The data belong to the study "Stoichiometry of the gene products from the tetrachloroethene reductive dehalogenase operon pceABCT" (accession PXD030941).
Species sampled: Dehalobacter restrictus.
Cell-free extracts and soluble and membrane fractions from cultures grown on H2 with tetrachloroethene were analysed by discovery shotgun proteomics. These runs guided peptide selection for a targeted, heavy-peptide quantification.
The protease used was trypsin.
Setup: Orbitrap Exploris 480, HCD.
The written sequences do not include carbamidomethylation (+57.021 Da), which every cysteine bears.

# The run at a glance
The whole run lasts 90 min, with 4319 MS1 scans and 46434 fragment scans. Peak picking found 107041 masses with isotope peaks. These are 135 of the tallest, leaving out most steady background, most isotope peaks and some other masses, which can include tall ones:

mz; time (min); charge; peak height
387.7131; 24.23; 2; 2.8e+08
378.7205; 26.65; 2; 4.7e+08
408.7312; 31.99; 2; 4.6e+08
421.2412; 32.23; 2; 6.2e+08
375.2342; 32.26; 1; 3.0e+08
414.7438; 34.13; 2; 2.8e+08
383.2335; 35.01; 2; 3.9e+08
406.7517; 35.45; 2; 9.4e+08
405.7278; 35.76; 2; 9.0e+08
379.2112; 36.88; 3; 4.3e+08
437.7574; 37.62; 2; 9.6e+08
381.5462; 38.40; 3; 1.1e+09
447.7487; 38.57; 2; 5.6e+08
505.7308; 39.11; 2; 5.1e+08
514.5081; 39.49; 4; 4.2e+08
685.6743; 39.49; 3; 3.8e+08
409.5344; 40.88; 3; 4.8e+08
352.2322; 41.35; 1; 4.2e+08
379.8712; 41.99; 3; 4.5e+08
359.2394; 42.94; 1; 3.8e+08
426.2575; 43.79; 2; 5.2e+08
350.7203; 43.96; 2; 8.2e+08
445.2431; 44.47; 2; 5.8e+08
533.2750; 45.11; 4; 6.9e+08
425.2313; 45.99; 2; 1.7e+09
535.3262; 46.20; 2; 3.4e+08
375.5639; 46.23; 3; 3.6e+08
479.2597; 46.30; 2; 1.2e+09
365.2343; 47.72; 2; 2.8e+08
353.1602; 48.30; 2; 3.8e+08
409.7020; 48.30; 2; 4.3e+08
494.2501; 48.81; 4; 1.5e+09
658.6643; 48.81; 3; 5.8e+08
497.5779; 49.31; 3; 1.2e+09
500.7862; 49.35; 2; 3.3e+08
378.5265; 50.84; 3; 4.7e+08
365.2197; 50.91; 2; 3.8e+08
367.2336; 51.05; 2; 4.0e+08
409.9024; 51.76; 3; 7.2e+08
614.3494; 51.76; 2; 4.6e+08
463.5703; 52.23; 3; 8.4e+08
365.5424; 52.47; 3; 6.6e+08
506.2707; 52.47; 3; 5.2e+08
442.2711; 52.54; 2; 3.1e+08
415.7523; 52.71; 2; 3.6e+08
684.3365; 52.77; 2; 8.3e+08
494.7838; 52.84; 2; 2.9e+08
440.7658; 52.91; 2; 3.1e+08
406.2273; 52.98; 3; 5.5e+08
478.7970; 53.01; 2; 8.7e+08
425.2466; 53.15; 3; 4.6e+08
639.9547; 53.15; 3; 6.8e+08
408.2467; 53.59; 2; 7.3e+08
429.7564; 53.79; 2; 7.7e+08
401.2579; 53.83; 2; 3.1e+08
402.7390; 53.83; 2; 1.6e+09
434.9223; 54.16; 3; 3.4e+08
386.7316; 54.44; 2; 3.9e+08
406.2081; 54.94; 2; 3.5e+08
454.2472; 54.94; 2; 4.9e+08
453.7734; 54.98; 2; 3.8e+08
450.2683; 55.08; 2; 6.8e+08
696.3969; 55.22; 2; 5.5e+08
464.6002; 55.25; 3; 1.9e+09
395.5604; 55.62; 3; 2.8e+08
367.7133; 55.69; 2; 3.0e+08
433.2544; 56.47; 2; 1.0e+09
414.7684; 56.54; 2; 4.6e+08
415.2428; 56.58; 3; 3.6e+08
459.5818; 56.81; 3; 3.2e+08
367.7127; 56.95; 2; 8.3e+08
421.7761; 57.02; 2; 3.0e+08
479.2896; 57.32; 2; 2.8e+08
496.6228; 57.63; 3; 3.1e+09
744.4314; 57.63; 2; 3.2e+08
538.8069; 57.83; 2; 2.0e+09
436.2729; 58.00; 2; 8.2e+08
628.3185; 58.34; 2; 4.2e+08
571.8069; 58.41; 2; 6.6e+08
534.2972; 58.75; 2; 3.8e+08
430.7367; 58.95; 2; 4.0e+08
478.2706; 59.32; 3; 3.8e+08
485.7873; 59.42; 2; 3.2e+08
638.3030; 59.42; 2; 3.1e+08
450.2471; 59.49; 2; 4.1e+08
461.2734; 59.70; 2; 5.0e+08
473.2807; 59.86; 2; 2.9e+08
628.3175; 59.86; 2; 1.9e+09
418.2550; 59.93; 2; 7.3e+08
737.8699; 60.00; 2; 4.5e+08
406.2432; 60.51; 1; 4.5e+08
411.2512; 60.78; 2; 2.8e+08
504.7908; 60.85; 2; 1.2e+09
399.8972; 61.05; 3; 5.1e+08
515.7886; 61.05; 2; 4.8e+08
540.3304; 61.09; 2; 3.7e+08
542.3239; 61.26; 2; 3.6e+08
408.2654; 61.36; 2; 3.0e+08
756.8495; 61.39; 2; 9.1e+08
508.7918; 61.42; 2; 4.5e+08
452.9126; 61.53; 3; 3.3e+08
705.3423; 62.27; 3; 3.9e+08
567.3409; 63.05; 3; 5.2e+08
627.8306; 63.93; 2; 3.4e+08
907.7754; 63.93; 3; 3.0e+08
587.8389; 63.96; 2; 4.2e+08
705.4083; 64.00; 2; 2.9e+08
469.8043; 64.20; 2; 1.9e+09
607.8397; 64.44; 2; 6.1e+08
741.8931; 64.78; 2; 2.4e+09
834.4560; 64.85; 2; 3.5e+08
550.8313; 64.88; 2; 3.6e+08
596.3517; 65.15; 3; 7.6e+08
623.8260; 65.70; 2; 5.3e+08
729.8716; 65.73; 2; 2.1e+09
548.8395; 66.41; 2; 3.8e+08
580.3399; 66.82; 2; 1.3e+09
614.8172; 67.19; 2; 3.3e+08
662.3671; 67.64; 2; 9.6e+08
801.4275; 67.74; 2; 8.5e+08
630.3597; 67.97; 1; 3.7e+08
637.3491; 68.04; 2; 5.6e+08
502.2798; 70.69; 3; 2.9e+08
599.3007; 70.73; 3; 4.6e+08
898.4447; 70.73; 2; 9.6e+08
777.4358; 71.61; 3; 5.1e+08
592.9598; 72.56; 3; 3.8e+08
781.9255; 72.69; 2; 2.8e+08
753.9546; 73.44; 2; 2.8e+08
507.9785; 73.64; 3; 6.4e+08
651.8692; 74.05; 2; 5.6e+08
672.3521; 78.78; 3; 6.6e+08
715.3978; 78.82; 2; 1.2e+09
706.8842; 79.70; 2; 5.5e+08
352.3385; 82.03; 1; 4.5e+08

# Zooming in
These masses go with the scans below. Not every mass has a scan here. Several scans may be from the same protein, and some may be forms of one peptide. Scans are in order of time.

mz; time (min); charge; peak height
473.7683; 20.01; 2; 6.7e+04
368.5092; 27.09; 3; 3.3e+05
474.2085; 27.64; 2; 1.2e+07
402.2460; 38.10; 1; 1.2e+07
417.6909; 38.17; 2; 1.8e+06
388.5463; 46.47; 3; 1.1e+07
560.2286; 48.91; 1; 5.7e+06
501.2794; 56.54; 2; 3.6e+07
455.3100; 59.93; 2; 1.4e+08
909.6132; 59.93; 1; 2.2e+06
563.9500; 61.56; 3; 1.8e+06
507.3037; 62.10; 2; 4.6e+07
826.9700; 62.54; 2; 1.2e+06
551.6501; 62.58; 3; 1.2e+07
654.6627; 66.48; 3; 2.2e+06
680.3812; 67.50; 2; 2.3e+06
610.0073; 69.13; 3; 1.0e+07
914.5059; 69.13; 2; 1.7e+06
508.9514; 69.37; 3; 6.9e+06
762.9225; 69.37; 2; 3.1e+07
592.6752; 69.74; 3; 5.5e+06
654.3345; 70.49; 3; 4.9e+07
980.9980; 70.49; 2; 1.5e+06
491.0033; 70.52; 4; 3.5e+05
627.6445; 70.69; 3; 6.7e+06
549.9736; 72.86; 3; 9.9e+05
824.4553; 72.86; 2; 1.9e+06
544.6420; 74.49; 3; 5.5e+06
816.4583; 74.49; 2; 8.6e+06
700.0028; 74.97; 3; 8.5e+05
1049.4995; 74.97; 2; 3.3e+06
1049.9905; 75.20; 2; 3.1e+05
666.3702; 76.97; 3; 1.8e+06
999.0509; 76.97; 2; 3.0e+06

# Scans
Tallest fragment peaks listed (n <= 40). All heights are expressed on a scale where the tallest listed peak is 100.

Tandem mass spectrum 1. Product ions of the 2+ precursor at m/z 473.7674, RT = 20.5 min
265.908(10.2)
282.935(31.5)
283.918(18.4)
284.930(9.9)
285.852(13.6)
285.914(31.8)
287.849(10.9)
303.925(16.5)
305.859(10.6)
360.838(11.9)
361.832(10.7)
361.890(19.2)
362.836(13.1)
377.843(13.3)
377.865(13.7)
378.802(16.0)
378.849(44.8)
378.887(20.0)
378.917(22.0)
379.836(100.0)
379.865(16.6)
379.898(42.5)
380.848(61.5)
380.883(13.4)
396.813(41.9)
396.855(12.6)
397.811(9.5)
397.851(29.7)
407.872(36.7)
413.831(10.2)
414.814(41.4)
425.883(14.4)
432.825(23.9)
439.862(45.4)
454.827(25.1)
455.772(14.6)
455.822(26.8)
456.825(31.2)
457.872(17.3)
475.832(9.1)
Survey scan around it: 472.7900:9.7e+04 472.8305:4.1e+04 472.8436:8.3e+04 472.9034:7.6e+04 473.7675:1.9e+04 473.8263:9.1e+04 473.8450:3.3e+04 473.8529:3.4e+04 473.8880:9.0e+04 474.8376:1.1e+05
Best candidate: unknown

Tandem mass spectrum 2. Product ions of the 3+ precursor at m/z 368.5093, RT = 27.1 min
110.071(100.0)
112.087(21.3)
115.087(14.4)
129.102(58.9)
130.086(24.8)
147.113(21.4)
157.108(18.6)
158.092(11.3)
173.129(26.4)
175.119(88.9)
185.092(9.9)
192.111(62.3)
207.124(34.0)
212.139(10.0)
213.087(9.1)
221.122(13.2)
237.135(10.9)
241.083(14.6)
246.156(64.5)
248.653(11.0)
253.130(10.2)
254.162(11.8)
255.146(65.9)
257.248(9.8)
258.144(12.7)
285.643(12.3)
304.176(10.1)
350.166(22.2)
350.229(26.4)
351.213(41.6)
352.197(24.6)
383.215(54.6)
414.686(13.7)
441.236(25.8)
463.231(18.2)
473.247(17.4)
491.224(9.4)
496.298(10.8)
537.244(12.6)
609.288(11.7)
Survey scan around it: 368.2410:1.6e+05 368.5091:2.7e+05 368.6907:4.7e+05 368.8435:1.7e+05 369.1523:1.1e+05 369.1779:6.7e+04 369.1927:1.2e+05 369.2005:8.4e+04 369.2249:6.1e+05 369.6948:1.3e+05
Best candidate: RFHEEEEK 0.99
Explained peaks: {"110.071": "imm. H", "112.087": "imm. R-NH3", "129.102": "y1-H2O", "130.086": "y1-NH3", "147.113": "y1", "221.122": "b3²⁺", "258.144": "y2-H2O", "285.643": "b4²⁺", "304.176": "b2", "350.166": "b5²⁺", "414.686": "b6²⁺", "441.236": "b3"}

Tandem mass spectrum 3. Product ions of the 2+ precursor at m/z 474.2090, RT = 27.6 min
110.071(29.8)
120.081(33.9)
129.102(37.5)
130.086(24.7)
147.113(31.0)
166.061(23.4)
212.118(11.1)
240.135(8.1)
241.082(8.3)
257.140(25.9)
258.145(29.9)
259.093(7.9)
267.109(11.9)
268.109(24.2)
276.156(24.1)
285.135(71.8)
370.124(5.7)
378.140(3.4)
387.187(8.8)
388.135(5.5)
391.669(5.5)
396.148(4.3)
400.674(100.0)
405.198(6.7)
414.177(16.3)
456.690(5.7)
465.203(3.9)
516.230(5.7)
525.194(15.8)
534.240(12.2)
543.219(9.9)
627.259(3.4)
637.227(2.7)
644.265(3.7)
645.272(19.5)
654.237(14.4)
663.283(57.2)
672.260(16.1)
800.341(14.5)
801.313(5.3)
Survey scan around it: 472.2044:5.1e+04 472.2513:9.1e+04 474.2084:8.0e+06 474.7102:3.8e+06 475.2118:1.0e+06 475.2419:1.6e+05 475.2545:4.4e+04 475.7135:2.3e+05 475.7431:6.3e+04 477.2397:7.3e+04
Best candidate: FHEEEEK 0.99
Explained peaks: {"110.071": "imm. H", "120.081": "imm. F", "129.102": "y1-H2O", "130.086": "y1-NH3", "147.113": "y1", "241.082": "int. EE-H2O", "257.140": "a2", "258.145": "y2-H2O", "259.093": "int. EE", "267.109": "int. HE", "276.156": "y2", "285.135": "b2", "370.124": "int. EEE-H2O", "378.140": "int. HEE-H2O", "387.187": "y3-H2O", "388.135": "int. EEE", "391.669": "y6-H2O²⁺", "396.148": "int. HEE", "400.674": "y6²⁺", "405.198": "y3", "414.177": "b3", "465.203": "prec-H2O²⁺", "516.230": "y4-H2O", "525.194": "int. HEEE", "534.240": "y4", "543.219": "b4", "644.265": "a5", "645.272": "y5-H2O", "663.283": "y5", "672.260": "b5", "800.341": "y6"}

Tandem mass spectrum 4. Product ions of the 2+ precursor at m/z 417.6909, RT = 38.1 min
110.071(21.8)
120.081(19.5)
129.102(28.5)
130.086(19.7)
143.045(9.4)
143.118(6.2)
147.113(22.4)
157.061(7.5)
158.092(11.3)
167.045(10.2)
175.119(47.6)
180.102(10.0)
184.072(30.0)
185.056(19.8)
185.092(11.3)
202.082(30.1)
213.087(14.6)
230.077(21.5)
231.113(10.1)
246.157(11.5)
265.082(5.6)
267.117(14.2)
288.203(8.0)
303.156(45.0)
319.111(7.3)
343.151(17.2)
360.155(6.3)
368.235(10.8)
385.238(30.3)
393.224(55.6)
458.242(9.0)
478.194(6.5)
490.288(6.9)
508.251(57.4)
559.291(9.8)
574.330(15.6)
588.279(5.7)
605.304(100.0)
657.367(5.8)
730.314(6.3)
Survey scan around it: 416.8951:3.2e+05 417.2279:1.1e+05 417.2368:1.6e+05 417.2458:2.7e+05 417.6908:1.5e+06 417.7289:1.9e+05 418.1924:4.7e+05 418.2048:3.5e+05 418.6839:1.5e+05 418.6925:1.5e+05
Best candidate: NDPDFAR 0.99
Explained peaks: {"120.081": "imm. F", "158.092": "y1-NH3", "175.119": "y1", "185.092": "int. DP-CO", "202.082": "a2", "213.087": "int. DP", "230.077": "b2", "246.157": "y2", "303.156": "y5²⁺", "360.155": "int. PDF", "393.224": "y3", "508.251": "y4", "588.279": "y5-NH3", "605.304": "y5"}

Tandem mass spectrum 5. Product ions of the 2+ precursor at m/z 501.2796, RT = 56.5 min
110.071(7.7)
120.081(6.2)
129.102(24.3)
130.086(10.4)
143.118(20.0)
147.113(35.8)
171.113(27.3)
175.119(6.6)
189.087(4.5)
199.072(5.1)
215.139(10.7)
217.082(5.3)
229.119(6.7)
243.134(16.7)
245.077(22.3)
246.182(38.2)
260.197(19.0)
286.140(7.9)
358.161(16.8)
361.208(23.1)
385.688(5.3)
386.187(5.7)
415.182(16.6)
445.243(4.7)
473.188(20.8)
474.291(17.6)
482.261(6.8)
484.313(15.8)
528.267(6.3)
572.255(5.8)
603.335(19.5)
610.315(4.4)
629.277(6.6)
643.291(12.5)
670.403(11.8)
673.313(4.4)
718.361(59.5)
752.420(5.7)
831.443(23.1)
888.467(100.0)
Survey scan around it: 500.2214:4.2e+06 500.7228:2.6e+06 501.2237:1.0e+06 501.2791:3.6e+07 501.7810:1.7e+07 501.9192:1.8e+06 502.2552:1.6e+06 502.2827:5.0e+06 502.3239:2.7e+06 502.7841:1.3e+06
Best candidate: IGIDEIDVK 0.99
Explained peaks: {"129.102": "y1-H2O", "130.086": "y1-NH3", "143.118": "a2", "147.113": "y1", "171.113": "b2", "215.139": "int. EI-CO", "217.082": "int. DE-CO", "229.119": "int. ID", "243.134": "int. EI", "245.077": "int. DE", "246.182": "y2", "286.140": "int. GID", "358.161": "int. IDE", "361.208": "y3", "415.182": "int. GIDE", "473.188": "int. DEID", "474.291": "y4", "528.267": "b5", "603.335": "y5", "718.361": "y6", "831.443": "y7", "888.467": "y8"}

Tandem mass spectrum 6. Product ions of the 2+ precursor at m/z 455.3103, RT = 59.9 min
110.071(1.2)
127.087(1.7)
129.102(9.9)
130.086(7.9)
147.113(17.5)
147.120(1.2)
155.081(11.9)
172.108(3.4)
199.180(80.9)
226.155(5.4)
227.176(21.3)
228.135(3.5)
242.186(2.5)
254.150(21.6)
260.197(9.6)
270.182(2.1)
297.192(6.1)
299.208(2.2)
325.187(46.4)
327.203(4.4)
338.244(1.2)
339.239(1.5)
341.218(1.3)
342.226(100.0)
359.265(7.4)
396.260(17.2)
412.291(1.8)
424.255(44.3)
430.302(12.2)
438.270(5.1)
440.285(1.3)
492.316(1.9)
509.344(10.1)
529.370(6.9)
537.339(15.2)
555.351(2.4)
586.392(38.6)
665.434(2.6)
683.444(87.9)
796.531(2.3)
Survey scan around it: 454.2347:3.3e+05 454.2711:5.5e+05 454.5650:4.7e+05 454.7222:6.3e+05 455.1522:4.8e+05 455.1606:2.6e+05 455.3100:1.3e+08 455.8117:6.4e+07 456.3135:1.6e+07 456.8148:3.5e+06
Best candidate: ILPGVAVLK 0.99
Explained peaks: {"127.087": "int. PG-CO", "129.102": "y1-H2O", "130.086": "y1-NH3", "147.113": "y1", "155.081": "int. PG", "199.180": "a2", "227.176": "b2", "228.135": "int. GVA", "242.186": "y2-H2O", "254.150": "int. PGV", "260.197": "y2", "270.182": "int. VAV", "325.187": "int. PGVA", "327.203": "int. GVAV", "342.226": "y7²⁺", "359.265": "y3", "412.291": "y4-H2O", "424.255": "int. PGVAV", "430.302": "y4", "529.370": "y5", "537.339": "int. PGVAVL", "586.392": "y6", "683.444": "y7", "796.531": "y8"}

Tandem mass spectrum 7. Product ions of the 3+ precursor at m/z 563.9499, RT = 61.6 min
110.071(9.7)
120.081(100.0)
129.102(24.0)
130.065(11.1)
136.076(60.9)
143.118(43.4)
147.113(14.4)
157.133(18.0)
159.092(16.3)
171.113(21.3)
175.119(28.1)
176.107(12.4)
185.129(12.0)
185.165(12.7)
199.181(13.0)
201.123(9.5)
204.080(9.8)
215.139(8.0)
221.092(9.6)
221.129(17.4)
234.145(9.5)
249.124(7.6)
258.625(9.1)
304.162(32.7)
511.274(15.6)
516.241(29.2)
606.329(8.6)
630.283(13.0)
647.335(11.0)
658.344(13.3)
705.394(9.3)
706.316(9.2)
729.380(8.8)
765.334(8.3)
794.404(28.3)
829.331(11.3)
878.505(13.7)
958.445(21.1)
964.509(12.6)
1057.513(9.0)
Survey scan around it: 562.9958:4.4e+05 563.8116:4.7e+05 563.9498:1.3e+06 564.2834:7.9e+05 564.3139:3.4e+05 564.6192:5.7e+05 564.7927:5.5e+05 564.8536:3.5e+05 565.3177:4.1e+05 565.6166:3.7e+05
Best candidate: GLADIYVNDAFGAAHR 0.90
Explained peaks: {"110.071": "imm. H", "120.081": "imm. F", "136.076": "imm. Y", "143.118": "a2", "157.133": "int. LA-CO", "171.113": "b2", "175.119": "y1", "185.129": "int. LA", "511.274": "y5", "658.344": "y6", "729.380": "y7", "958.445": "y9", "1057.513": "y10"}

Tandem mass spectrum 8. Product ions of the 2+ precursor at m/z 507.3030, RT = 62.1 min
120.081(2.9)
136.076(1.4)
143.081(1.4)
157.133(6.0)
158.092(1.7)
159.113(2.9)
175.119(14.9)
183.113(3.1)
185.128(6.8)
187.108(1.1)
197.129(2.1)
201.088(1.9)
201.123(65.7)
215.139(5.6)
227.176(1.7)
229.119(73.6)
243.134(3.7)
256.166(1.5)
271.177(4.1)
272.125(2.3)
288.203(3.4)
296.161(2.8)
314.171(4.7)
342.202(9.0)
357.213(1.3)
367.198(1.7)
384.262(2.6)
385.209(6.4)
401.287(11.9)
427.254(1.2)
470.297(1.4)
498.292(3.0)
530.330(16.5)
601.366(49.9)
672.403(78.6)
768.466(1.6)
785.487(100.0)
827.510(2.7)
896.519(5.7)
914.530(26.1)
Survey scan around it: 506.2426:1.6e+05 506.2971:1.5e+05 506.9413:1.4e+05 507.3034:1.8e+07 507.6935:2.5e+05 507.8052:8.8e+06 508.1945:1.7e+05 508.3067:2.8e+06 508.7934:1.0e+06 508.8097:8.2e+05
Best candidate: VELAAELLR 0.99
Explained peaks: {"143.081": "int. AA", "157.133": "int. LA-CO", "158.092": "y1-NH3", "175.119": "y1", "185.128": "int. LA", "201.088": "int. AE", "201.123": "a2", "215.139": "int. EL-CO", "227.176": "int. LL", "229.119": "b2", "243.134": "int. EL", "256.166": "int. LAA", "271.177": "y2-NH3", "272.125": "int. AAE", "288.203": "y2", "296.161": "int. ELA-H2O", "314.171": "int. ELA", "342.202": "b3", "384.262": "y3-NH3", "385.209": "int. ELAA", "401.287": "y3", "427.254": "int. AELL", "498.292": "prec-H2O²⁺", "530.330": "y4", "601.366": "y5", "672.403": "y6", "768.466": "y7-NH3", "785.487": "y7", "896.519": "y8-H2O", "914.530": "y8"}

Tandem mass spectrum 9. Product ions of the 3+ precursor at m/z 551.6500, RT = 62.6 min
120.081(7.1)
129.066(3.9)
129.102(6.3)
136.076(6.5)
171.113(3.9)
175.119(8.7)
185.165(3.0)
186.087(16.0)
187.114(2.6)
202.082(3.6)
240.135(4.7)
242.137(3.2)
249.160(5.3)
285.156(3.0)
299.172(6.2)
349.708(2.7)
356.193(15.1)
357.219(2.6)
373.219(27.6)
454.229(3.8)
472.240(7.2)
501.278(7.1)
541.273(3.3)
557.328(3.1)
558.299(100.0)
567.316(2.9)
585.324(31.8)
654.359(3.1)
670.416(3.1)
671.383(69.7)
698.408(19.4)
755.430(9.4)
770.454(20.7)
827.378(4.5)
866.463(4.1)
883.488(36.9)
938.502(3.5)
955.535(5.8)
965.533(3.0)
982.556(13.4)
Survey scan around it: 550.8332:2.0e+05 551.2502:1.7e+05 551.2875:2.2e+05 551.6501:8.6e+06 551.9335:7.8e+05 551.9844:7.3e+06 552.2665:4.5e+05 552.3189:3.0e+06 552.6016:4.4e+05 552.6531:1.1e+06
Best candidate: KEVDILGQVLGQPTR 0.99
Explained peaks: {"171.113": "int. LG", "175.119": "y1", "186.087": "int. GQ", "187.114": "y3²⁺", "240.135": "b2-H2O", "242.137": "y4-H2O²⁺", "285.156": "int. GQV", "299.172": "int. LGQ", "349.708": "b6²⁺", "356.193": "y3-NH3", "373.219": "y3", "454.229": "b4-H2O", "472.240": "b4", "501.278": "y4", "541.273": "y5-NH3", "557.328": "a5", "558.299": "y5", "567.316": "b5-H2O", "585.324": "b5", "654.359": "y6-NH3", "670.416": "a6", "671.383": "y6", "698.408": "b6", "755.430": "b7", "770.454": "y7", "866.463": "b8-NH3", "883.488": "b8", "938.502": "y9-NH3", "955.535": "y9", "965.533": "b9-NH3", "982.556": "b9"}

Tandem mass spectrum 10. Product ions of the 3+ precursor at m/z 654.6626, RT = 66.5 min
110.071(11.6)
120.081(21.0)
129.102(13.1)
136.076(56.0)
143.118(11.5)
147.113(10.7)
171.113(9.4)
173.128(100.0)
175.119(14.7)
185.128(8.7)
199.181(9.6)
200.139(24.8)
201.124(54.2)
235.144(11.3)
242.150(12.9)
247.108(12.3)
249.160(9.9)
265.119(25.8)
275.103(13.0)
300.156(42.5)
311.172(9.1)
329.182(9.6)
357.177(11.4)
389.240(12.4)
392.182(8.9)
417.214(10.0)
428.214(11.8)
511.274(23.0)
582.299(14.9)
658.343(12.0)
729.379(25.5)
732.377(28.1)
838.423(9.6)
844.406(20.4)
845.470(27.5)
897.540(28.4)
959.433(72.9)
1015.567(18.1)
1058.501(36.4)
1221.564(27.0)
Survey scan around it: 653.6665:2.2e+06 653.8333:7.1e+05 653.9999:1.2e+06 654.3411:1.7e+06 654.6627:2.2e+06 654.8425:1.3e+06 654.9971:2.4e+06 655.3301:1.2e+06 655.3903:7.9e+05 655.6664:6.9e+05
Relative to scan 7, the neutral mass is about 272.14 Da heavier. Shared peaks include that scan's y1, y5, y6 and y7.
Best candidate: SLAGLADIYVN(deam)DAFGAAHR 0.99
Explained peaks: {"110.071": "imm. H", "120.081": "imm. F", "136.076": "imm. Y", "143.118": "int. GL-CO", "171.113": "int. GL", "173.128": "a2", "175.119": "y1", "185.128": "int. LA", "201.124": "b2", "242.150": "int. LAG", "300.156": "int. LAD", "311.172": "b4-H2O", "329.182": "b4", "357.177": "int. GLAD", "392.182": "int. DIY", "511.274": "y5", "658.343": "y6", "729.379": "y7", "844.406": "y8", "959.433": "y9", "1058.501": "y10", "1221.564": "y11"}

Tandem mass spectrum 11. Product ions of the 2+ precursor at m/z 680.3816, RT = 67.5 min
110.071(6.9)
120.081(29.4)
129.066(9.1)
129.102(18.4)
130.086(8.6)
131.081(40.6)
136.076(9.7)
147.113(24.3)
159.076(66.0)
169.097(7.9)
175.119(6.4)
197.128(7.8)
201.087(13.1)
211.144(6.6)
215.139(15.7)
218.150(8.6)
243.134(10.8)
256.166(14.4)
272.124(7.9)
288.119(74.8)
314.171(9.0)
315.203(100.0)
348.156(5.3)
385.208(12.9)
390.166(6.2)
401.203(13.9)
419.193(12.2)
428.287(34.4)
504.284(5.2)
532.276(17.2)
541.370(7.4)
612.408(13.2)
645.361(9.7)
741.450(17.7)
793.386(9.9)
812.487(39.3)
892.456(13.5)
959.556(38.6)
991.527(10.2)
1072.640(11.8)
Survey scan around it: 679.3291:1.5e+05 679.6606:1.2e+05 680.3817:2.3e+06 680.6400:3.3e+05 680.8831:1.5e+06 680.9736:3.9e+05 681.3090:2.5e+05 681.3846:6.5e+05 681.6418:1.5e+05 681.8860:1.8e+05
Best candidate: SAELFAEAILPAK 0.99
Explained peaks: {"120.081": "imm. F", "129.102": "y1-H2O", "130.086": "y1-NH3", "131.081": "a2", "147.113": "y1", "159.076": "b2", "169.097": "int. PA", "201.087": "int. AE", "211.144": "int. LP", "215.139": "int. EL-CO", "218.150": "y2", "243.134": "int. EL", "272.124": "int. AEA", "288.119": "b3", "314.171": "int. AEL", "315.203": "y3", "348.156": "int. FAE", "385.208": "int. AEAI", "401.203": "b4", "419.193": "int. FAEA", "428.287": "y4", "541.370": "y5", "612.408": "y6", "741.450": "y7", "812.487": "y8", "959.556": "y9", "1072.640": "y10"}

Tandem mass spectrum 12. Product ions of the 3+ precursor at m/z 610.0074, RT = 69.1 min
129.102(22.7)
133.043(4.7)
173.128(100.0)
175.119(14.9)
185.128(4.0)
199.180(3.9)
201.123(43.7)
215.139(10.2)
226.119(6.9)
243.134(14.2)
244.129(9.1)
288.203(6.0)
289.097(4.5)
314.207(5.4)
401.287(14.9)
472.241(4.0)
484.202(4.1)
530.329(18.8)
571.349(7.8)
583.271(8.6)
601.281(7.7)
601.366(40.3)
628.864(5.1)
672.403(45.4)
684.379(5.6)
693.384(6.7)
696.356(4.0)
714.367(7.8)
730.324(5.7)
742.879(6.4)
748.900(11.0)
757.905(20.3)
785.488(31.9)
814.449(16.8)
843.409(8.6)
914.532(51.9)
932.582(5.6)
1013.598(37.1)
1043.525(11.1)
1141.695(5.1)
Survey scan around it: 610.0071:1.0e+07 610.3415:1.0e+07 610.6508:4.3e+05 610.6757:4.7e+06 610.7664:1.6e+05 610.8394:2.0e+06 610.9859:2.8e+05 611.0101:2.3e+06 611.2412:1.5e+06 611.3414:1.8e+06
Relative to scan 8, the neutral mass is about 814.41 Da heavier. Shared peaks include that scan's y1, y2, y3, y4, y5, y6, y7 and y8. Shifted by that mass: that scan's b2 to 1043.525 (b9 here).
Best candidate: SLIEEDKVELAAELLR 0.99
Explained peaks: {"173.128": "a2", "175.119": "y1", "185.128": "int. LA", "201.123": "b2", "215.139": "int. IE-CO", "243.134": "int. IE", "244.129": "int. DK", "288.203": "y2", "314.207": "b3", "401.287": "y3", "472.241": "int. EDKV", "530.329": "y4", "571.349": "y10²⁺", "601.366": "y5", "628.864": "y11²⁺", "672.403": "y6", "684.379": "y12-H2O²⁺", "693.384": "y12²⁺", "714.367": "b13²⁺", "748.900": "y13-H2O²⁺", "757.905": "y13²⁺", "785.488": "y7", "814.449": "y14²⁺", "914.532": "y8", "1013.598": "y9", "1043.525": "b9", "1141.695": "y10"}

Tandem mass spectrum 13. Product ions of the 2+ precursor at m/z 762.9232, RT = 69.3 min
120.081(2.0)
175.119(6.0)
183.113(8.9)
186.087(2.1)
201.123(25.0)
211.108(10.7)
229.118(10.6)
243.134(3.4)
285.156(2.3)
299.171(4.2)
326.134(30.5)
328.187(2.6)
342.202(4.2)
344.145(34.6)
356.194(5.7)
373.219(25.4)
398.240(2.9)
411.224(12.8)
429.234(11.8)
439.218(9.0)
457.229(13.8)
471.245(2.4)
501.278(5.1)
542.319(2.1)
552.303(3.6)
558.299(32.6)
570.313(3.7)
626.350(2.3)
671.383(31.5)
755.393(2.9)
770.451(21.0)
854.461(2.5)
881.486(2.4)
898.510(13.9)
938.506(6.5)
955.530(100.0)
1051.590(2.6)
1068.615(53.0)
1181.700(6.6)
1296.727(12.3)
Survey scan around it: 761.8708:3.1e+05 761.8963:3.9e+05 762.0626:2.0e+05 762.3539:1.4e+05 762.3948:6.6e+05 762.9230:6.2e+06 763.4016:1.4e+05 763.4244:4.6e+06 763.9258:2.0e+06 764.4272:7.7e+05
Against scan 9, the neutral mass is about 128.10 Da lighter. Shared peaks include scan 9's y1, y3, y4, y5, y6, y7 and y9. Shifted by that mass: that scan's b4 to 344.145 (b3 here), b5 to 457.229 (b4 here), b6 to 570.313 (b5 here), b8 to 755.393 (b7 here), b9 to 854.461 (b8 here).
Best candidate: EVDILGQVLGQPTR 0.99
Explained peaks: {"175.119": "y1", "186.087": "int. GQ", "201.123": "a2", "211.108": "b2-H2O", "229.118": "b2", "285.156": "int. GQV", "299.171": "int. LGQ", "326.134": "b3-H2O", "328.187": "int. VDI", "342.202": "int. DIL", "344.145": "b3", "356.194": "y3-NH3", "373.219": "y3", "398.240": "int. LGQV", "429.234": "a4", "439.218": "b4-H2O", "457.229": "b4", "501.278": "y4", "542.319": "a5", "552.303": "b5-H2O", "558.299": "y5", "570.313": "b5", "671.383": "y6", "755.393": "b7", "770.451": "y7", "854.461": "b8", "881.486": "y8-NH3", "898.510": "y8", "938.506": "y9-NH3", "955.530": "y9", "1051.590": "y10-NH3", "1068.615": "y10", "1181.700": "y11", "1296.727": "y12"}

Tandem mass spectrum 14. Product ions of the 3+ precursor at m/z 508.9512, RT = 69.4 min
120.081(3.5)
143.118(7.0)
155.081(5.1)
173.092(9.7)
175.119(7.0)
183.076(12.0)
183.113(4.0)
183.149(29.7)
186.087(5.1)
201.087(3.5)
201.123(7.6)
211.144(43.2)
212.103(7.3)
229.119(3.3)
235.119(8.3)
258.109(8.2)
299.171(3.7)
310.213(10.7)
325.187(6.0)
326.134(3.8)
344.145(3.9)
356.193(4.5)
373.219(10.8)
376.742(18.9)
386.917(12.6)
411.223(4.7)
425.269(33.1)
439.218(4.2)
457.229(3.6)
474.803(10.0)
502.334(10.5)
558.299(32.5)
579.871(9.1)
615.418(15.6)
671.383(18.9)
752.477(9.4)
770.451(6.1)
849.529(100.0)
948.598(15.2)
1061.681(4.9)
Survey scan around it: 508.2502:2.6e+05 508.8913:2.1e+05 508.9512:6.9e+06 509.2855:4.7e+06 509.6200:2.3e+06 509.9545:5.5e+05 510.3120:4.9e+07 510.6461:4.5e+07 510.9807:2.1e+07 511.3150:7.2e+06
Same neutral mass as scan 13, at another charge and at about the same time. The peaks in common include scan 13's b2, b3, b4, y1, y3, y5, y6 and y7.
Best candidate: EVDILGQVLGQPTR 0.99
Explained peaks: {"175.119": "y1", "201.123": "a2", "229.119": "b2", "299.171": "int. LGQ", "326.134": "b3-H2O", "344.145": "b3", "356.193": "y3-NH3", "373.219": "y3", "439.218": "b4-H2O", "457.229": "b4", "558.299": "y5", "671.383": "y6", "770.451": "y7"}

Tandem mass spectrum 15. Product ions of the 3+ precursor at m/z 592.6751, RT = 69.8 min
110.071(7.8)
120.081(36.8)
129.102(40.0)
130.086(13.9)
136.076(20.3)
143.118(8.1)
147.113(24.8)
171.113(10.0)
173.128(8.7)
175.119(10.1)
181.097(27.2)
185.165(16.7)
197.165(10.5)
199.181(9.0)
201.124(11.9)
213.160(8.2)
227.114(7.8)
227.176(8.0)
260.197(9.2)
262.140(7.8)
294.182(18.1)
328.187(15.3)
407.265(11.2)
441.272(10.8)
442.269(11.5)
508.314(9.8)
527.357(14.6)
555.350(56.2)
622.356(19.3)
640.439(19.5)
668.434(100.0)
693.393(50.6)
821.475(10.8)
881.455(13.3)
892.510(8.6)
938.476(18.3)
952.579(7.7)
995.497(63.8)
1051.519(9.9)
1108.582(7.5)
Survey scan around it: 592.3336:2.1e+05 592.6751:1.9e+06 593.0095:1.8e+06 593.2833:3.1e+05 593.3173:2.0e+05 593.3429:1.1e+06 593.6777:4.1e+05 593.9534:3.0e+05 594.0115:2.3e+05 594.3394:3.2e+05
Best candidate: KVDVLIIGGGMANTFLK 0.99
Explained peaks: {"120.081": "imm. F", "129.102": "y1-H2O", "130.086": "y1-NH3", "143.118": "int. IG-CO", "147.113": "y1", "171.113": "int. IG", "185.165": "int. VL-CO", "199.181": "int. LI-CO", "213.160": "int. VL", "227.176": "int. LI", "260.197": "y2", "328.187": "int. DVL", "407.265": "y3", "441.272": "int. DVLI", "442.269": "b4", "508.314": "y4", "527.357": "a5", "555.350": "b5", "622.356": "y5", "640.439": "a6", "668.434": "b6", "693.393": "y6", "881.455": "y8", "938.476": "y9", "952.579": "b10", "995.497": "y10", "1108.582": "y11"}

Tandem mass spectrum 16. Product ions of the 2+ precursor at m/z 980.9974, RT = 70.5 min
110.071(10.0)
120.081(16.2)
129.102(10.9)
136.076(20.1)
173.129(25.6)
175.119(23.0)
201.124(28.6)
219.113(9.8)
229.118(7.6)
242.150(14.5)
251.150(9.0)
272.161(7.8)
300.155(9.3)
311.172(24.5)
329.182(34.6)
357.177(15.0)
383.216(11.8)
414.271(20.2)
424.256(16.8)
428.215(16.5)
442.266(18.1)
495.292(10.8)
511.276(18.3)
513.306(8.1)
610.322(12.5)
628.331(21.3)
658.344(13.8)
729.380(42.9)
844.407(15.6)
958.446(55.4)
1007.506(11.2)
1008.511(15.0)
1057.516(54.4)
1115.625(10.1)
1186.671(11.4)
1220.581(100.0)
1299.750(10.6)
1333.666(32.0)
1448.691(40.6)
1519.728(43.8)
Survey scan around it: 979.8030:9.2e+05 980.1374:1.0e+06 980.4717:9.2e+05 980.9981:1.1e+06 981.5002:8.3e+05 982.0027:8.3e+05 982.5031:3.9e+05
Relative to scan 10, the neutral mass is about 0.99 Da lighter. The peaks in common include scan 10's b2, b4, y1, y5, y6, y7 and y8. Shifted by that mass: that scan's y9 to 958.446, y10 to 1057.516, y11 to 1220.581.
Best candidate: SLAGLADIYVNDAFGAAHR 0.99
Explained peaks: {"110.071": "imm. H", "120.081": "imm. F", "136.076": "imm. Y", "173.129": "a2", "175.119": "y1", "201.124": "b2", "219.113": "int. AF", "229.118": "int. DI", "242.150": "int. LAG", "272.161": "b3", "300.155": "int. LAD", "311.172": "b4-H2O", "329.182": "b4", "357.177": "int. GLAD", "383.216": "y3", "414.271": "a5", "424.256": "b5-H2O", "442.266": "b5", "495.292": "b6-H2O", "511.276": "y5", "513.306": "b6", "610.322": "b7-H2O", "628.331": "b7", "658.344": "y6", "729.380": "y7", "844.407": "y8", "958.446": "y9", "1057.516": "y10", "1220.581": "y11", "1333.666": "y12", "1448.691": "y13", "1519.728": "y14"}

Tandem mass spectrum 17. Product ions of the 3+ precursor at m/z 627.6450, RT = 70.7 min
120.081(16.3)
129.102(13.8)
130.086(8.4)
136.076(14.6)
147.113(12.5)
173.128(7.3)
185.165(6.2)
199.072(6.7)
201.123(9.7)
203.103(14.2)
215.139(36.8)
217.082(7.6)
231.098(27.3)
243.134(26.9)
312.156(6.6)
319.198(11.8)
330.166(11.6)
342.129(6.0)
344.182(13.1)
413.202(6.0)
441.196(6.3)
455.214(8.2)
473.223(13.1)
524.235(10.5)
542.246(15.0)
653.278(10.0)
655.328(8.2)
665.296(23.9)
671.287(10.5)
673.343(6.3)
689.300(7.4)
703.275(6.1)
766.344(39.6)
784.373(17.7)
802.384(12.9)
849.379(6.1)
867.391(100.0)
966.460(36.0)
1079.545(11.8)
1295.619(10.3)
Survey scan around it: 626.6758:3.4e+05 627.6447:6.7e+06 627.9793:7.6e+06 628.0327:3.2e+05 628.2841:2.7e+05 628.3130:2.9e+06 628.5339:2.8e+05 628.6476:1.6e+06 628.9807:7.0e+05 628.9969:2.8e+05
Best candidate: no reliable match

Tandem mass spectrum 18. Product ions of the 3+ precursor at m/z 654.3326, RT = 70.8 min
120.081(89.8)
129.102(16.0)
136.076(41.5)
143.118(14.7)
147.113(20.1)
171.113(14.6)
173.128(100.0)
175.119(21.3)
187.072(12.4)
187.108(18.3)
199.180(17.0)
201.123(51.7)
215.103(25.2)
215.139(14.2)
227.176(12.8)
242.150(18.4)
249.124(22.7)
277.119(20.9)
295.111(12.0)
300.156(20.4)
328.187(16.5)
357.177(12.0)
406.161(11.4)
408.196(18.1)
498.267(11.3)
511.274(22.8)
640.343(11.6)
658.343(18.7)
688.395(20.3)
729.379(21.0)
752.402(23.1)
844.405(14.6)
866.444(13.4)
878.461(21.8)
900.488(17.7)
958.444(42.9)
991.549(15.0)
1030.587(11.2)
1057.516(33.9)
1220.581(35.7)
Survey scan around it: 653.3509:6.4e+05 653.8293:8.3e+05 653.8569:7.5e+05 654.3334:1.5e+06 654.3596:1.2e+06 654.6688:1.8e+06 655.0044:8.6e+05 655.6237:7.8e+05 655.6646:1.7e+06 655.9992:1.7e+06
Same neutral mass as scan 16, at another charge and at about the same time. Shared peaks include scan 16's y1, y5, y6, y7, y8, y9, y10 and y11.
Best candidate: SLAGLADIYVNDAFGAAHR 0.99
Explained peaks: {"120.081": "imm. F", "136.076": "imm. Y", "143.118": "int. GL-CO", "171.113": "int. GL", "173.128": "a2", "175.119": "y1", "187.072": "int. AD", "201.123": "b2", "242.150": "int. LAG", "300.156": "int. LAD", "357.177": "int. GLAD", "511.274": "y5", "658.343": "y6", "729.379": "y7", "844.405": "y8", "958.444": "y9", "1057.516": "y10", "1220.581": "y11"}

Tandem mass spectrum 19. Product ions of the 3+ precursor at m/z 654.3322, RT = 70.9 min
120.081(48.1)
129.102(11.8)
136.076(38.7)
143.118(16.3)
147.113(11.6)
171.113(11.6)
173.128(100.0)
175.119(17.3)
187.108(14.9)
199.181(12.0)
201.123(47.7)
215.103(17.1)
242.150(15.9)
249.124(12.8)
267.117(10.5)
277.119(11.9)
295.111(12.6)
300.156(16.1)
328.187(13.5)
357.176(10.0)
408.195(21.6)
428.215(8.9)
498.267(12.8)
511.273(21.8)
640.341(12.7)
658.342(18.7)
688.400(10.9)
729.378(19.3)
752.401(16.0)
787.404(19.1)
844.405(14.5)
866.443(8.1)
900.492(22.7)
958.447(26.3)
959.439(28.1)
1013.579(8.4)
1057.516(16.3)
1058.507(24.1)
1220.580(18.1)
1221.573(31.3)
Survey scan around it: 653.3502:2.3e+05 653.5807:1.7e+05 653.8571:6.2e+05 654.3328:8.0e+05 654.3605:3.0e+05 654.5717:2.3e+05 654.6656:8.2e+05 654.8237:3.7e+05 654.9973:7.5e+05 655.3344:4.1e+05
The same precursor as scan 18 and at about the same time. The peaks in common include scan 18's y1, y5, y6, y7, y8, y9, y10 and y11.
Best candidate: SLAGLADIYVNDAFGAAHR 0.99
Explained peaks: {"120.081": "imm. F", "136.076": "imm. Y", "143.118": "int. GL-CO", "171.113": "int. GL", "173.128": "a2", "175.119": "y1", "201.123": "b2", "242.150": "int. LAG", "300.156": "int. LAD", "357.176": "int. GLAD", "511.273": "y5", "658.342": "y6", "729.378": "y7", "844.405": "y8", "958.447": "y9", "1057.516": "y10", "1220.580": "y11"}

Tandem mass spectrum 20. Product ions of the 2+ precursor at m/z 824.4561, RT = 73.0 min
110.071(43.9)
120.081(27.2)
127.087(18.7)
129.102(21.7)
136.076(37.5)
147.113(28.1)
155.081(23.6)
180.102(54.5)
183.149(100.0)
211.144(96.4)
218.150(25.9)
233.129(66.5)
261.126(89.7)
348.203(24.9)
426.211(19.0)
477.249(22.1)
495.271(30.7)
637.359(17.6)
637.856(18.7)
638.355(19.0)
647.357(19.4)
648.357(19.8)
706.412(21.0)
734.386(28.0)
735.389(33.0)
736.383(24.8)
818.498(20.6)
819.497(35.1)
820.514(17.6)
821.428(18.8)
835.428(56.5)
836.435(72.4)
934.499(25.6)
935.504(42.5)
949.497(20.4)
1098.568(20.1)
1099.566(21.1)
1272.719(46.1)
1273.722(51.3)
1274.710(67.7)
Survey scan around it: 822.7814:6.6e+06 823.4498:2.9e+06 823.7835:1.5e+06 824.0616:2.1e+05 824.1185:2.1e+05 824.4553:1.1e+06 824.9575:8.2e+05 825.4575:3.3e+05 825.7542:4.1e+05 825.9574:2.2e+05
Best candidate: LM(ox)LPQDVVVTLEFK 0.90
Explained peaks: {"120.081": "imm. F", "129.102": "y1-H2O", "147.113": "y1", "233.129": "a2", "261.126": "b2", "637.359": "y5", "637.856": "y11²⁺", "638.355": "int. PQDVVV", "1274.710": "y11"}

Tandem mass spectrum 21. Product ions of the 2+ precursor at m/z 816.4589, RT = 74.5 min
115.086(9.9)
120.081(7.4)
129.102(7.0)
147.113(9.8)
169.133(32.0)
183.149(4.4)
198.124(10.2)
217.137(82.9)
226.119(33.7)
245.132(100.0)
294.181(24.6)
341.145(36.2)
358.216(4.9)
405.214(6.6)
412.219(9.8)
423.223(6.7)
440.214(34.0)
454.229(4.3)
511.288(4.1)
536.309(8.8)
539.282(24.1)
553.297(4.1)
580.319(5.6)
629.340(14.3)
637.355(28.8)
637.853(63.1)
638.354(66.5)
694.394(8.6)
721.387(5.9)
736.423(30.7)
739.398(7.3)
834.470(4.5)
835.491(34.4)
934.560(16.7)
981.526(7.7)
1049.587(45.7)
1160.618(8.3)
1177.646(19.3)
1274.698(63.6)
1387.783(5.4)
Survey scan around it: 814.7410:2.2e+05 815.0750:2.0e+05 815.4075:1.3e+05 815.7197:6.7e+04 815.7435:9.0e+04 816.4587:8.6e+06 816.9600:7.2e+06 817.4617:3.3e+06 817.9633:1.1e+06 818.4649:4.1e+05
Compared with scan 20, this peptide measures about 15.99 Da lighter. The peaks in common include scan 20's y1, y5, y11 and y11²⁺. Moved by the same mass: that scan's b2 to 245.132.
Best candidate: LMLPQDVVVTLEFK 0.99
Explained peaks: {"120.081": "imm. F", "129.102": "y1-H2O", "147.113": "y1", "198.124": "int. PQ-CO", "217.137": "a2", "226.119": "int. PQ", "245.132": "b2", "294.181": "y2", "341.145": "int. PQD", "358.216": "b3", "405.214": "y3-H2O", "423.223": "y3", "440.214": "int. PQDV", "454.229": "int. LPQD", "536.309": "y4", "539.282": "int. PQDVV", "580.319": "y10-H2O²⁺", "629.340": "y11-NH3²⁺", "637.355": "y5", "637.853": "y11²⁺", "638.354": "int. PQDVVV", "694.394": "y12²⁺", "736.423": "y6", "835.491": "y7", "934.560": "y8", "1049.587": "y9", "1160.618": "y10-NH3", "1177.646": "y10", "1274.698": "y11", "1387.783": "y12"}

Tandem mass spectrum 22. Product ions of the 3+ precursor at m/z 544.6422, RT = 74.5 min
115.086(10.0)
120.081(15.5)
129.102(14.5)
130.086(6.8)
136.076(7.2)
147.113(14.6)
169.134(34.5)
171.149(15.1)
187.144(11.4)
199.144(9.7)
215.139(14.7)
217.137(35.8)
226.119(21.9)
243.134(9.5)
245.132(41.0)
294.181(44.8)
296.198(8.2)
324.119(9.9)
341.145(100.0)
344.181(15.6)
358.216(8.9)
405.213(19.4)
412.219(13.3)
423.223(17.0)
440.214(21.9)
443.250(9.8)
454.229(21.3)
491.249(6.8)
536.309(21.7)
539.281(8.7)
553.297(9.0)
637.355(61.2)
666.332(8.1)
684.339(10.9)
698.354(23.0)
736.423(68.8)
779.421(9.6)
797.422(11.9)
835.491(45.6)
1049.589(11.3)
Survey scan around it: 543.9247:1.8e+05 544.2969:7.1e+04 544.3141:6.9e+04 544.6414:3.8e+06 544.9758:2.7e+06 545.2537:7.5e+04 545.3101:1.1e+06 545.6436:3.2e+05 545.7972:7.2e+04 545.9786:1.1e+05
Same neutral mass as scan 21, at another charge and at about the same time. Recurring here: that scan's y1, y2, y3, y4, y5, y6, y7 and y9.
Best candidate: LMLPQDVVVTLEFK 0.99
Explained peaks: {"120.081": "imm. F", "129.102": "y1-H2O", "130.086": "y1-NH3", "147.113": "y1", "171.149": "int. VV-CO", "187.144": "int. TL-CO", "199.144": "int. VV", "215.139": "int. TL", "217.137": "a2", "226.119": "int. PQ", "243.134": "int. LE", "245.132": "b2", "294.181": "y2", "341.145": "int. PQD", "344.181": "int. TLE", "358.216": "b3", "405.213": "y3-H2O", "423.223": "y3", "440.214": "int. PQDV", "443.250": "int. VTLE", "454.229": "int. LPQD", "491.249": "int. TLEF", "536.309": "y4", "539.281": "int. PQDVV", "637.355": "y5", "698.354": "b6", "736.423": "y6", "797.422": "b7", "835.491": "y7", "1049.589": "y9"}

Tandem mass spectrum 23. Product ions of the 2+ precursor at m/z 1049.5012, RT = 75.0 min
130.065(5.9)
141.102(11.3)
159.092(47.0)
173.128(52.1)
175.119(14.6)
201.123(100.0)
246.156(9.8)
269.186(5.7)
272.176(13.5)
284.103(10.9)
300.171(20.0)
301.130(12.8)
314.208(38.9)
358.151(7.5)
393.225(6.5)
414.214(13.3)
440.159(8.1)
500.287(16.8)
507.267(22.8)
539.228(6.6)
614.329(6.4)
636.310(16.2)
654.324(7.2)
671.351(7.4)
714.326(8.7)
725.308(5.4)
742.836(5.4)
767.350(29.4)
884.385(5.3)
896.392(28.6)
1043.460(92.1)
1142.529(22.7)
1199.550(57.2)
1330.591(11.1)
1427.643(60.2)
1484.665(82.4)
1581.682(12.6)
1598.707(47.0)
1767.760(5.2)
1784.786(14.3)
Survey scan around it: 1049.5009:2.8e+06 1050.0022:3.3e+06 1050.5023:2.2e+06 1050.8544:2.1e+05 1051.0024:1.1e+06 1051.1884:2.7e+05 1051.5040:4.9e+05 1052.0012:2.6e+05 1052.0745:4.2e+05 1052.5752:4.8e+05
Best candidate: TVIWNGPMGVFEMENFAR 0.99
Explained peaks: {"159.092": "imm. W", "173.128": "a2", "175.119": "y1", "201.123": "b2", "246.156": "y2", "272.176": "int. IW-CO", "300.171": "int. IW", "301.130": "int. WN", "314.208": "b3", "358.151": "int. WNG", "393.225": "y3", "414.214": "int. IWN", "500.287": "b4", "507.267": "y4", "614.329": "b5", "636.310": "y5", "654.324": "b6-NH3", "671.351": "b6", "714.326": "y12²⁺", "742.836": "y13²⁺", "767.350": "y6", "884.385": "y15-NH3²⁺", "896.392": "y7", "1043.460": "y8", "1142.529": "y9", "1199.550": "y10", "1330.591": "y11", "1427.643": "y12", "1484.665": "y13", "1581.682": "y14-NH3", "1598.707": "y14", "1767.760": "y15-NH3", "1784.786": "y15"}

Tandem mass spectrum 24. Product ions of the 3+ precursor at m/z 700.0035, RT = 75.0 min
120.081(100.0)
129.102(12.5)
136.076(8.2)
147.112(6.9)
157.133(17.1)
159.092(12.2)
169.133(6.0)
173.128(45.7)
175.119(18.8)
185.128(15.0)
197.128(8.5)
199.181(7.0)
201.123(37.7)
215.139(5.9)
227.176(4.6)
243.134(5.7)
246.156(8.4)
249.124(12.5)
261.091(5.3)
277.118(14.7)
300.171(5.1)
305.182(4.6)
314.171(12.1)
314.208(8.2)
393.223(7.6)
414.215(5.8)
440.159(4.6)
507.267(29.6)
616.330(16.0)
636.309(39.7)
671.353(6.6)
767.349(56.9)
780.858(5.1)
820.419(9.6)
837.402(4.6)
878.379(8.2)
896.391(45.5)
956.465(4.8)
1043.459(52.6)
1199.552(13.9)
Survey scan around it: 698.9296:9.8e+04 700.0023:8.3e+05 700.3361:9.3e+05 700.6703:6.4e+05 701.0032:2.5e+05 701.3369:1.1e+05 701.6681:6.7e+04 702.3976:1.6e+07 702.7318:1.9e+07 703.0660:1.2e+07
The same neutral mass as scan 23, in a different charge state and at about the same time. Recurring here: scan 23's y2, y3, y4, y5, y6, y7, y8 and y10.
Best candidate: TVIWNGPMGVFEMENFAR 0.99
Explained peaks: {"120.081": "imm. F", "159.092": "imm. W", "173.128": "a2", "175.119": "y1", "201.123": "b2", "246.156": "y2", "249.124": "int. FE-CO", "261.091": "int. EM", "277.118": "int. FE", "300.171": "int. IW", "314.208": "b3", "393.223": "y3", "414.215": "int. IWN", "507.267": "y4", "636.309": "y5", "671.353": "b6", "767.349": "y6", "878.379": "y7-H2O", "896.391": "y7", "956.465": "b9", "1043.459": "y8", "1199.552": "y10"}

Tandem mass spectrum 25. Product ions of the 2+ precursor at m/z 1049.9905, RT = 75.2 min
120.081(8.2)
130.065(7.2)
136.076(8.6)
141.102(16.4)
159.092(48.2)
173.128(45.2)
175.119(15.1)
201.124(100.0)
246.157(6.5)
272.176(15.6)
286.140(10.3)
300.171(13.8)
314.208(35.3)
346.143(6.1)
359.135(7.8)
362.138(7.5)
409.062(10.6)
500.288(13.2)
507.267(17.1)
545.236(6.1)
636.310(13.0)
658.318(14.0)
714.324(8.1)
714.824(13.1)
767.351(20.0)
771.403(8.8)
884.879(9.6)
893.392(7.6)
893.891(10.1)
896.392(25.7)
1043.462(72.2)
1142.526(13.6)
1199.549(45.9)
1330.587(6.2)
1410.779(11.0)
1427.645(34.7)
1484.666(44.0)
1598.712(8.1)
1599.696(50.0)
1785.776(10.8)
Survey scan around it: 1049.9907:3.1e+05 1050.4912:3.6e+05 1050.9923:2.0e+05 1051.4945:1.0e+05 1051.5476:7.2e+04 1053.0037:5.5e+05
Against scan 24, the neutral mass is about 0.98 Da heavier. The peaks in common include scan 24's y1, y2, y4, y5, y6, y7, y8 and y10.
Best candidate: TVIWN(deam)GPMGVFEMENFAR 0.90
Explained peaks: {"120.081": "imm. F", "159.092": "imm. W", "173.128": "a2", "175.119": "y1", "201.124": "b2", "246.157": "y2", "272.176": "int. IW-CO", "300.171": "int. IW", "314.208": "b3", "359.135": "int. WN(deam)G", "500.288": "b4", "507.267": "y4", "636.310": "y5", "714.324": "y12²⁺", "714.824": "y12²⁺+i", "767.351": "y6", "884.879": "y15-NH3²⁺", "893.392": "y15²⁺", "893.891": "y15²⁺+i", "896.392": "y7", "1043.462": "y8", "1142.526": "y9", "1199.549": "y10", "1330.587": "y11", "1427.645": "y12", "1484.666": "y13", "1599.696": "y14", "1785.776": "y15"}

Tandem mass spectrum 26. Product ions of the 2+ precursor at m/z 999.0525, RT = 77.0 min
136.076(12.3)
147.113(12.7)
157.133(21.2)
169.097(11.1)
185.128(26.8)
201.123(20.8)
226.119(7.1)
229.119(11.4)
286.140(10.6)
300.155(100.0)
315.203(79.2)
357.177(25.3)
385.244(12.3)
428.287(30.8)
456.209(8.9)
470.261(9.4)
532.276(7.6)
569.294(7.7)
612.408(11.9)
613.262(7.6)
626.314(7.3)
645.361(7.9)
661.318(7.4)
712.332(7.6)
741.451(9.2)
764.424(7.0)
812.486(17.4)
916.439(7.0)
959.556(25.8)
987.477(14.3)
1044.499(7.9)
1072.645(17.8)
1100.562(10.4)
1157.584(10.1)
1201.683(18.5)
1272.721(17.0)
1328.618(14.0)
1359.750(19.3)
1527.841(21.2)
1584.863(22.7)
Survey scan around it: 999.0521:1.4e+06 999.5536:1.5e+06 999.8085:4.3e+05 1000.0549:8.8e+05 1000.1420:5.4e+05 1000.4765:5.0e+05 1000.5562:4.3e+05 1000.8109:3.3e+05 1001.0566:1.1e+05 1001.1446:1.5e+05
Relative to scan 11, the neutral mass is about 637.34 Da heavier. The peaks in common include that scan's y1, y3, y4, y6, y7, y8, y9 and y10.
Best candidate: ALDIGPASAELFAEAILPAK 0.99
Explained peaks: {"147.113": "y1", "157.133": "a2", "169.097": "int. PA", "185.128": "b2", "201.123": "y2-NH3", "226.119": "int. GPA", "229.119": "int. LD", "286.140": "int. DIG", "300.155": "b3", "315.203": "y3", "428.287": "y4", "456.209": "int. PASAE", "470.261": "b5", "569.294": "int. PASAEL", "612.408": "y6", "741.451": "y7", "764.424": "y15²⁺", "812.486": "y8", "959.556": "y9", "1072.645": "y10", "1201.683": "y11", "1272.721": "y12", "1359.750": "y13", "1527.841": "y15", "1584.863": "y16"}

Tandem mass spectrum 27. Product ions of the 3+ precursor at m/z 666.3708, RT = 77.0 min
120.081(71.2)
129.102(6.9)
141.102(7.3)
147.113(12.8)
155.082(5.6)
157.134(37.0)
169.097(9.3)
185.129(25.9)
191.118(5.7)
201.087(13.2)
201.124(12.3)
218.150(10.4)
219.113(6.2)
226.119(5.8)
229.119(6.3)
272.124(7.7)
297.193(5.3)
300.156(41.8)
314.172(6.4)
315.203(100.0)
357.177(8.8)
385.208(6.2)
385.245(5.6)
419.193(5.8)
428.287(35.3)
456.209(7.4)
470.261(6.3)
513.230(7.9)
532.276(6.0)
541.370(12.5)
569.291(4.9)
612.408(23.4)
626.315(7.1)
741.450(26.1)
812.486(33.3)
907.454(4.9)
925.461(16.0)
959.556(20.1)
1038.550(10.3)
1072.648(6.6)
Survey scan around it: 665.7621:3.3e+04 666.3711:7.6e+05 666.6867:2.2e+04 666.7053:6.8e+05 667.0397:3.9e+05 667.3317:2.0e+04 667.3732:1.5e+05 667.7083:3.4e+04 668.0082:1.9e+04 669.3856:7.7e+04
The same neutral mass as scan 26, at another charge and at about the same time. The peaks in common include that scan's y1, y3, y4, y6, y7, y8, y9 and y10.
Best candidate: ALDIGPASAELFAEAILPAK 0.99
Explained peaks: {"120.081": "imm. F", "129.102": "y1-H2O", "141.102": "int. PA-CO", "147.113": "y1", "155.082": "int. GP", "157.134": "a2", "169.097": "int. PA", "185.129": "b2", "191.118": "int. FA-CO", "201.087": "int. AE", "201.124": "y2-NH3", "218.150": "y2", "219.113": "int. FA", "226.119": "int. GPA", "229.119": "int. LD", "272.124": "int. AEA", "297.193": "y3-H2O", "300.156": "b3", "314.172": "int. AEL", "315.203": "y3", "385.208": "int. AEAI", "419.193": "int. FAEA", "428.287": "y4", "456.209": "int. PASAE", "470.261": "b5", "541.370": "y5", "569.291": "int. PASAEL", "612.408": "y6", "741.450": "y7", "812.486": "y8", "907.454": "b10-H2O", "925.461": "b10", "959.556": "y9", "1038.550": "b11", "1072.648": "y10"}

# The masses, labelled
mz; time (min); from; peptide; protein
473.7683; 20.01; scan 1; no label; -
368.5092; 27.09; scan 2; RFHEEEEK; pgk
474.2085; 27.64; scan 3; FHEEEEK; pgk
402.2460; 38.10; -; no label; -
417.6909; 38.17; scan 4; NDPDFAR; pgk
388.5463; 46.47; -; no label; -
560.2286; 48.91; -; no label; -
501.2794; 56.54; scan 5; IGIDEIDVK; pgk
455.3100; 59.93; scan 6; ILPGVAVLK; pgk
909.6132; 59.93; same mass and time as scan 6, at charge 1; ILPGVAVLK; pgk
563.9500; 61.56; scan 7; GLADIYVNDAFGAAHR; pgk
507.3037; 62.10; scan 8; VELAAELLR; pgk
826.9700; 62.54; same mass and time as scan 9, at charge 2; KEVDILGQVLGQPTR; pgk
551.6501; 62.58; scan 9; KEVDILGQVLGQPTR; pgk
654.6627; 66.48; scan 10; SLAGLADIYVN(deam)DAFGAAHR; pgk
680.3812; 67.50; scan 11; SAELFAEAILPAK; pgk
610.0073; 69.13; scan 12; SLIEEDKVELAAELLR; pgk
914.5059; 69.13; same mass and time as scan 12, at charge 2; SLIEEDKVELAAELLR; pgk
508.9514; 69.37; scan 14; EVDILGQVLGQPTR; pgk
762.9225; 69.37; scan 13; EVDILGQVLGQPTR; pgk
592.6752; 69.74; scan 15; KVDVLIIGGGMANTFLK; pgk
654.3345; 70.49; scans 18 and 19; SLAGLADIYVNDAFGAAHR; pgk
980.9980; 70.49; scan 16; SLAGLADIYVNDAFGAAHR; pgk
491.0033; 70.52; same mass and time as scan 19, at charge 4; SLAGLADIYVNDAFGAAHR; pgk
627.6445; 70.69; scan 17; no label; -
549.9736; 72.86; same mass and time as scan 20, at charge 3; LM(ox)LPQDVVVTLEFK; pgk
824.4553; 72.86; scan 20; LM(ox)LPQDVVVTLEFK; pgk
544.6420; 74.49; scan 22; LMLPQDVVVTLEFK; pgk
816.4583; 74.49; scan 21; LMLPQDVVVTLEFK; pgk
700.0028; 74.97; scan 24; TVIWNGPMGVFEMENFAR; pgk
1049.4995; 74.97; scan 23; TVIWNGPMGVFEMENFAR; pgk
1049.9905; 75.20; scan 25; TVIWN(deam)GPMGVFEMENFAR; pgk
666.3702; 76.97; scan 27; ALDIGPASAELFAEAILPAK; pgk
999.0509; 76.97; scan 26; ALDIGPASAELFAEAILPAK; pgk

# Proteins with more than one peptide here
- Scans 2, 3, 4, 5, 6, 7, 8, 9, 10, 11, 12, 13, 14, 15, 16, 18, 19, 20, 21, 22, 23, 24, 25, 26 and 27: 16 peptides of Phosphoglycerate kinase (pgk, A0A857DM69). These scans cover residues 4-12, 119-152, 174-188, 212-228, 237-252, 261-274, 293-330 and 384-392 of its 397 residues.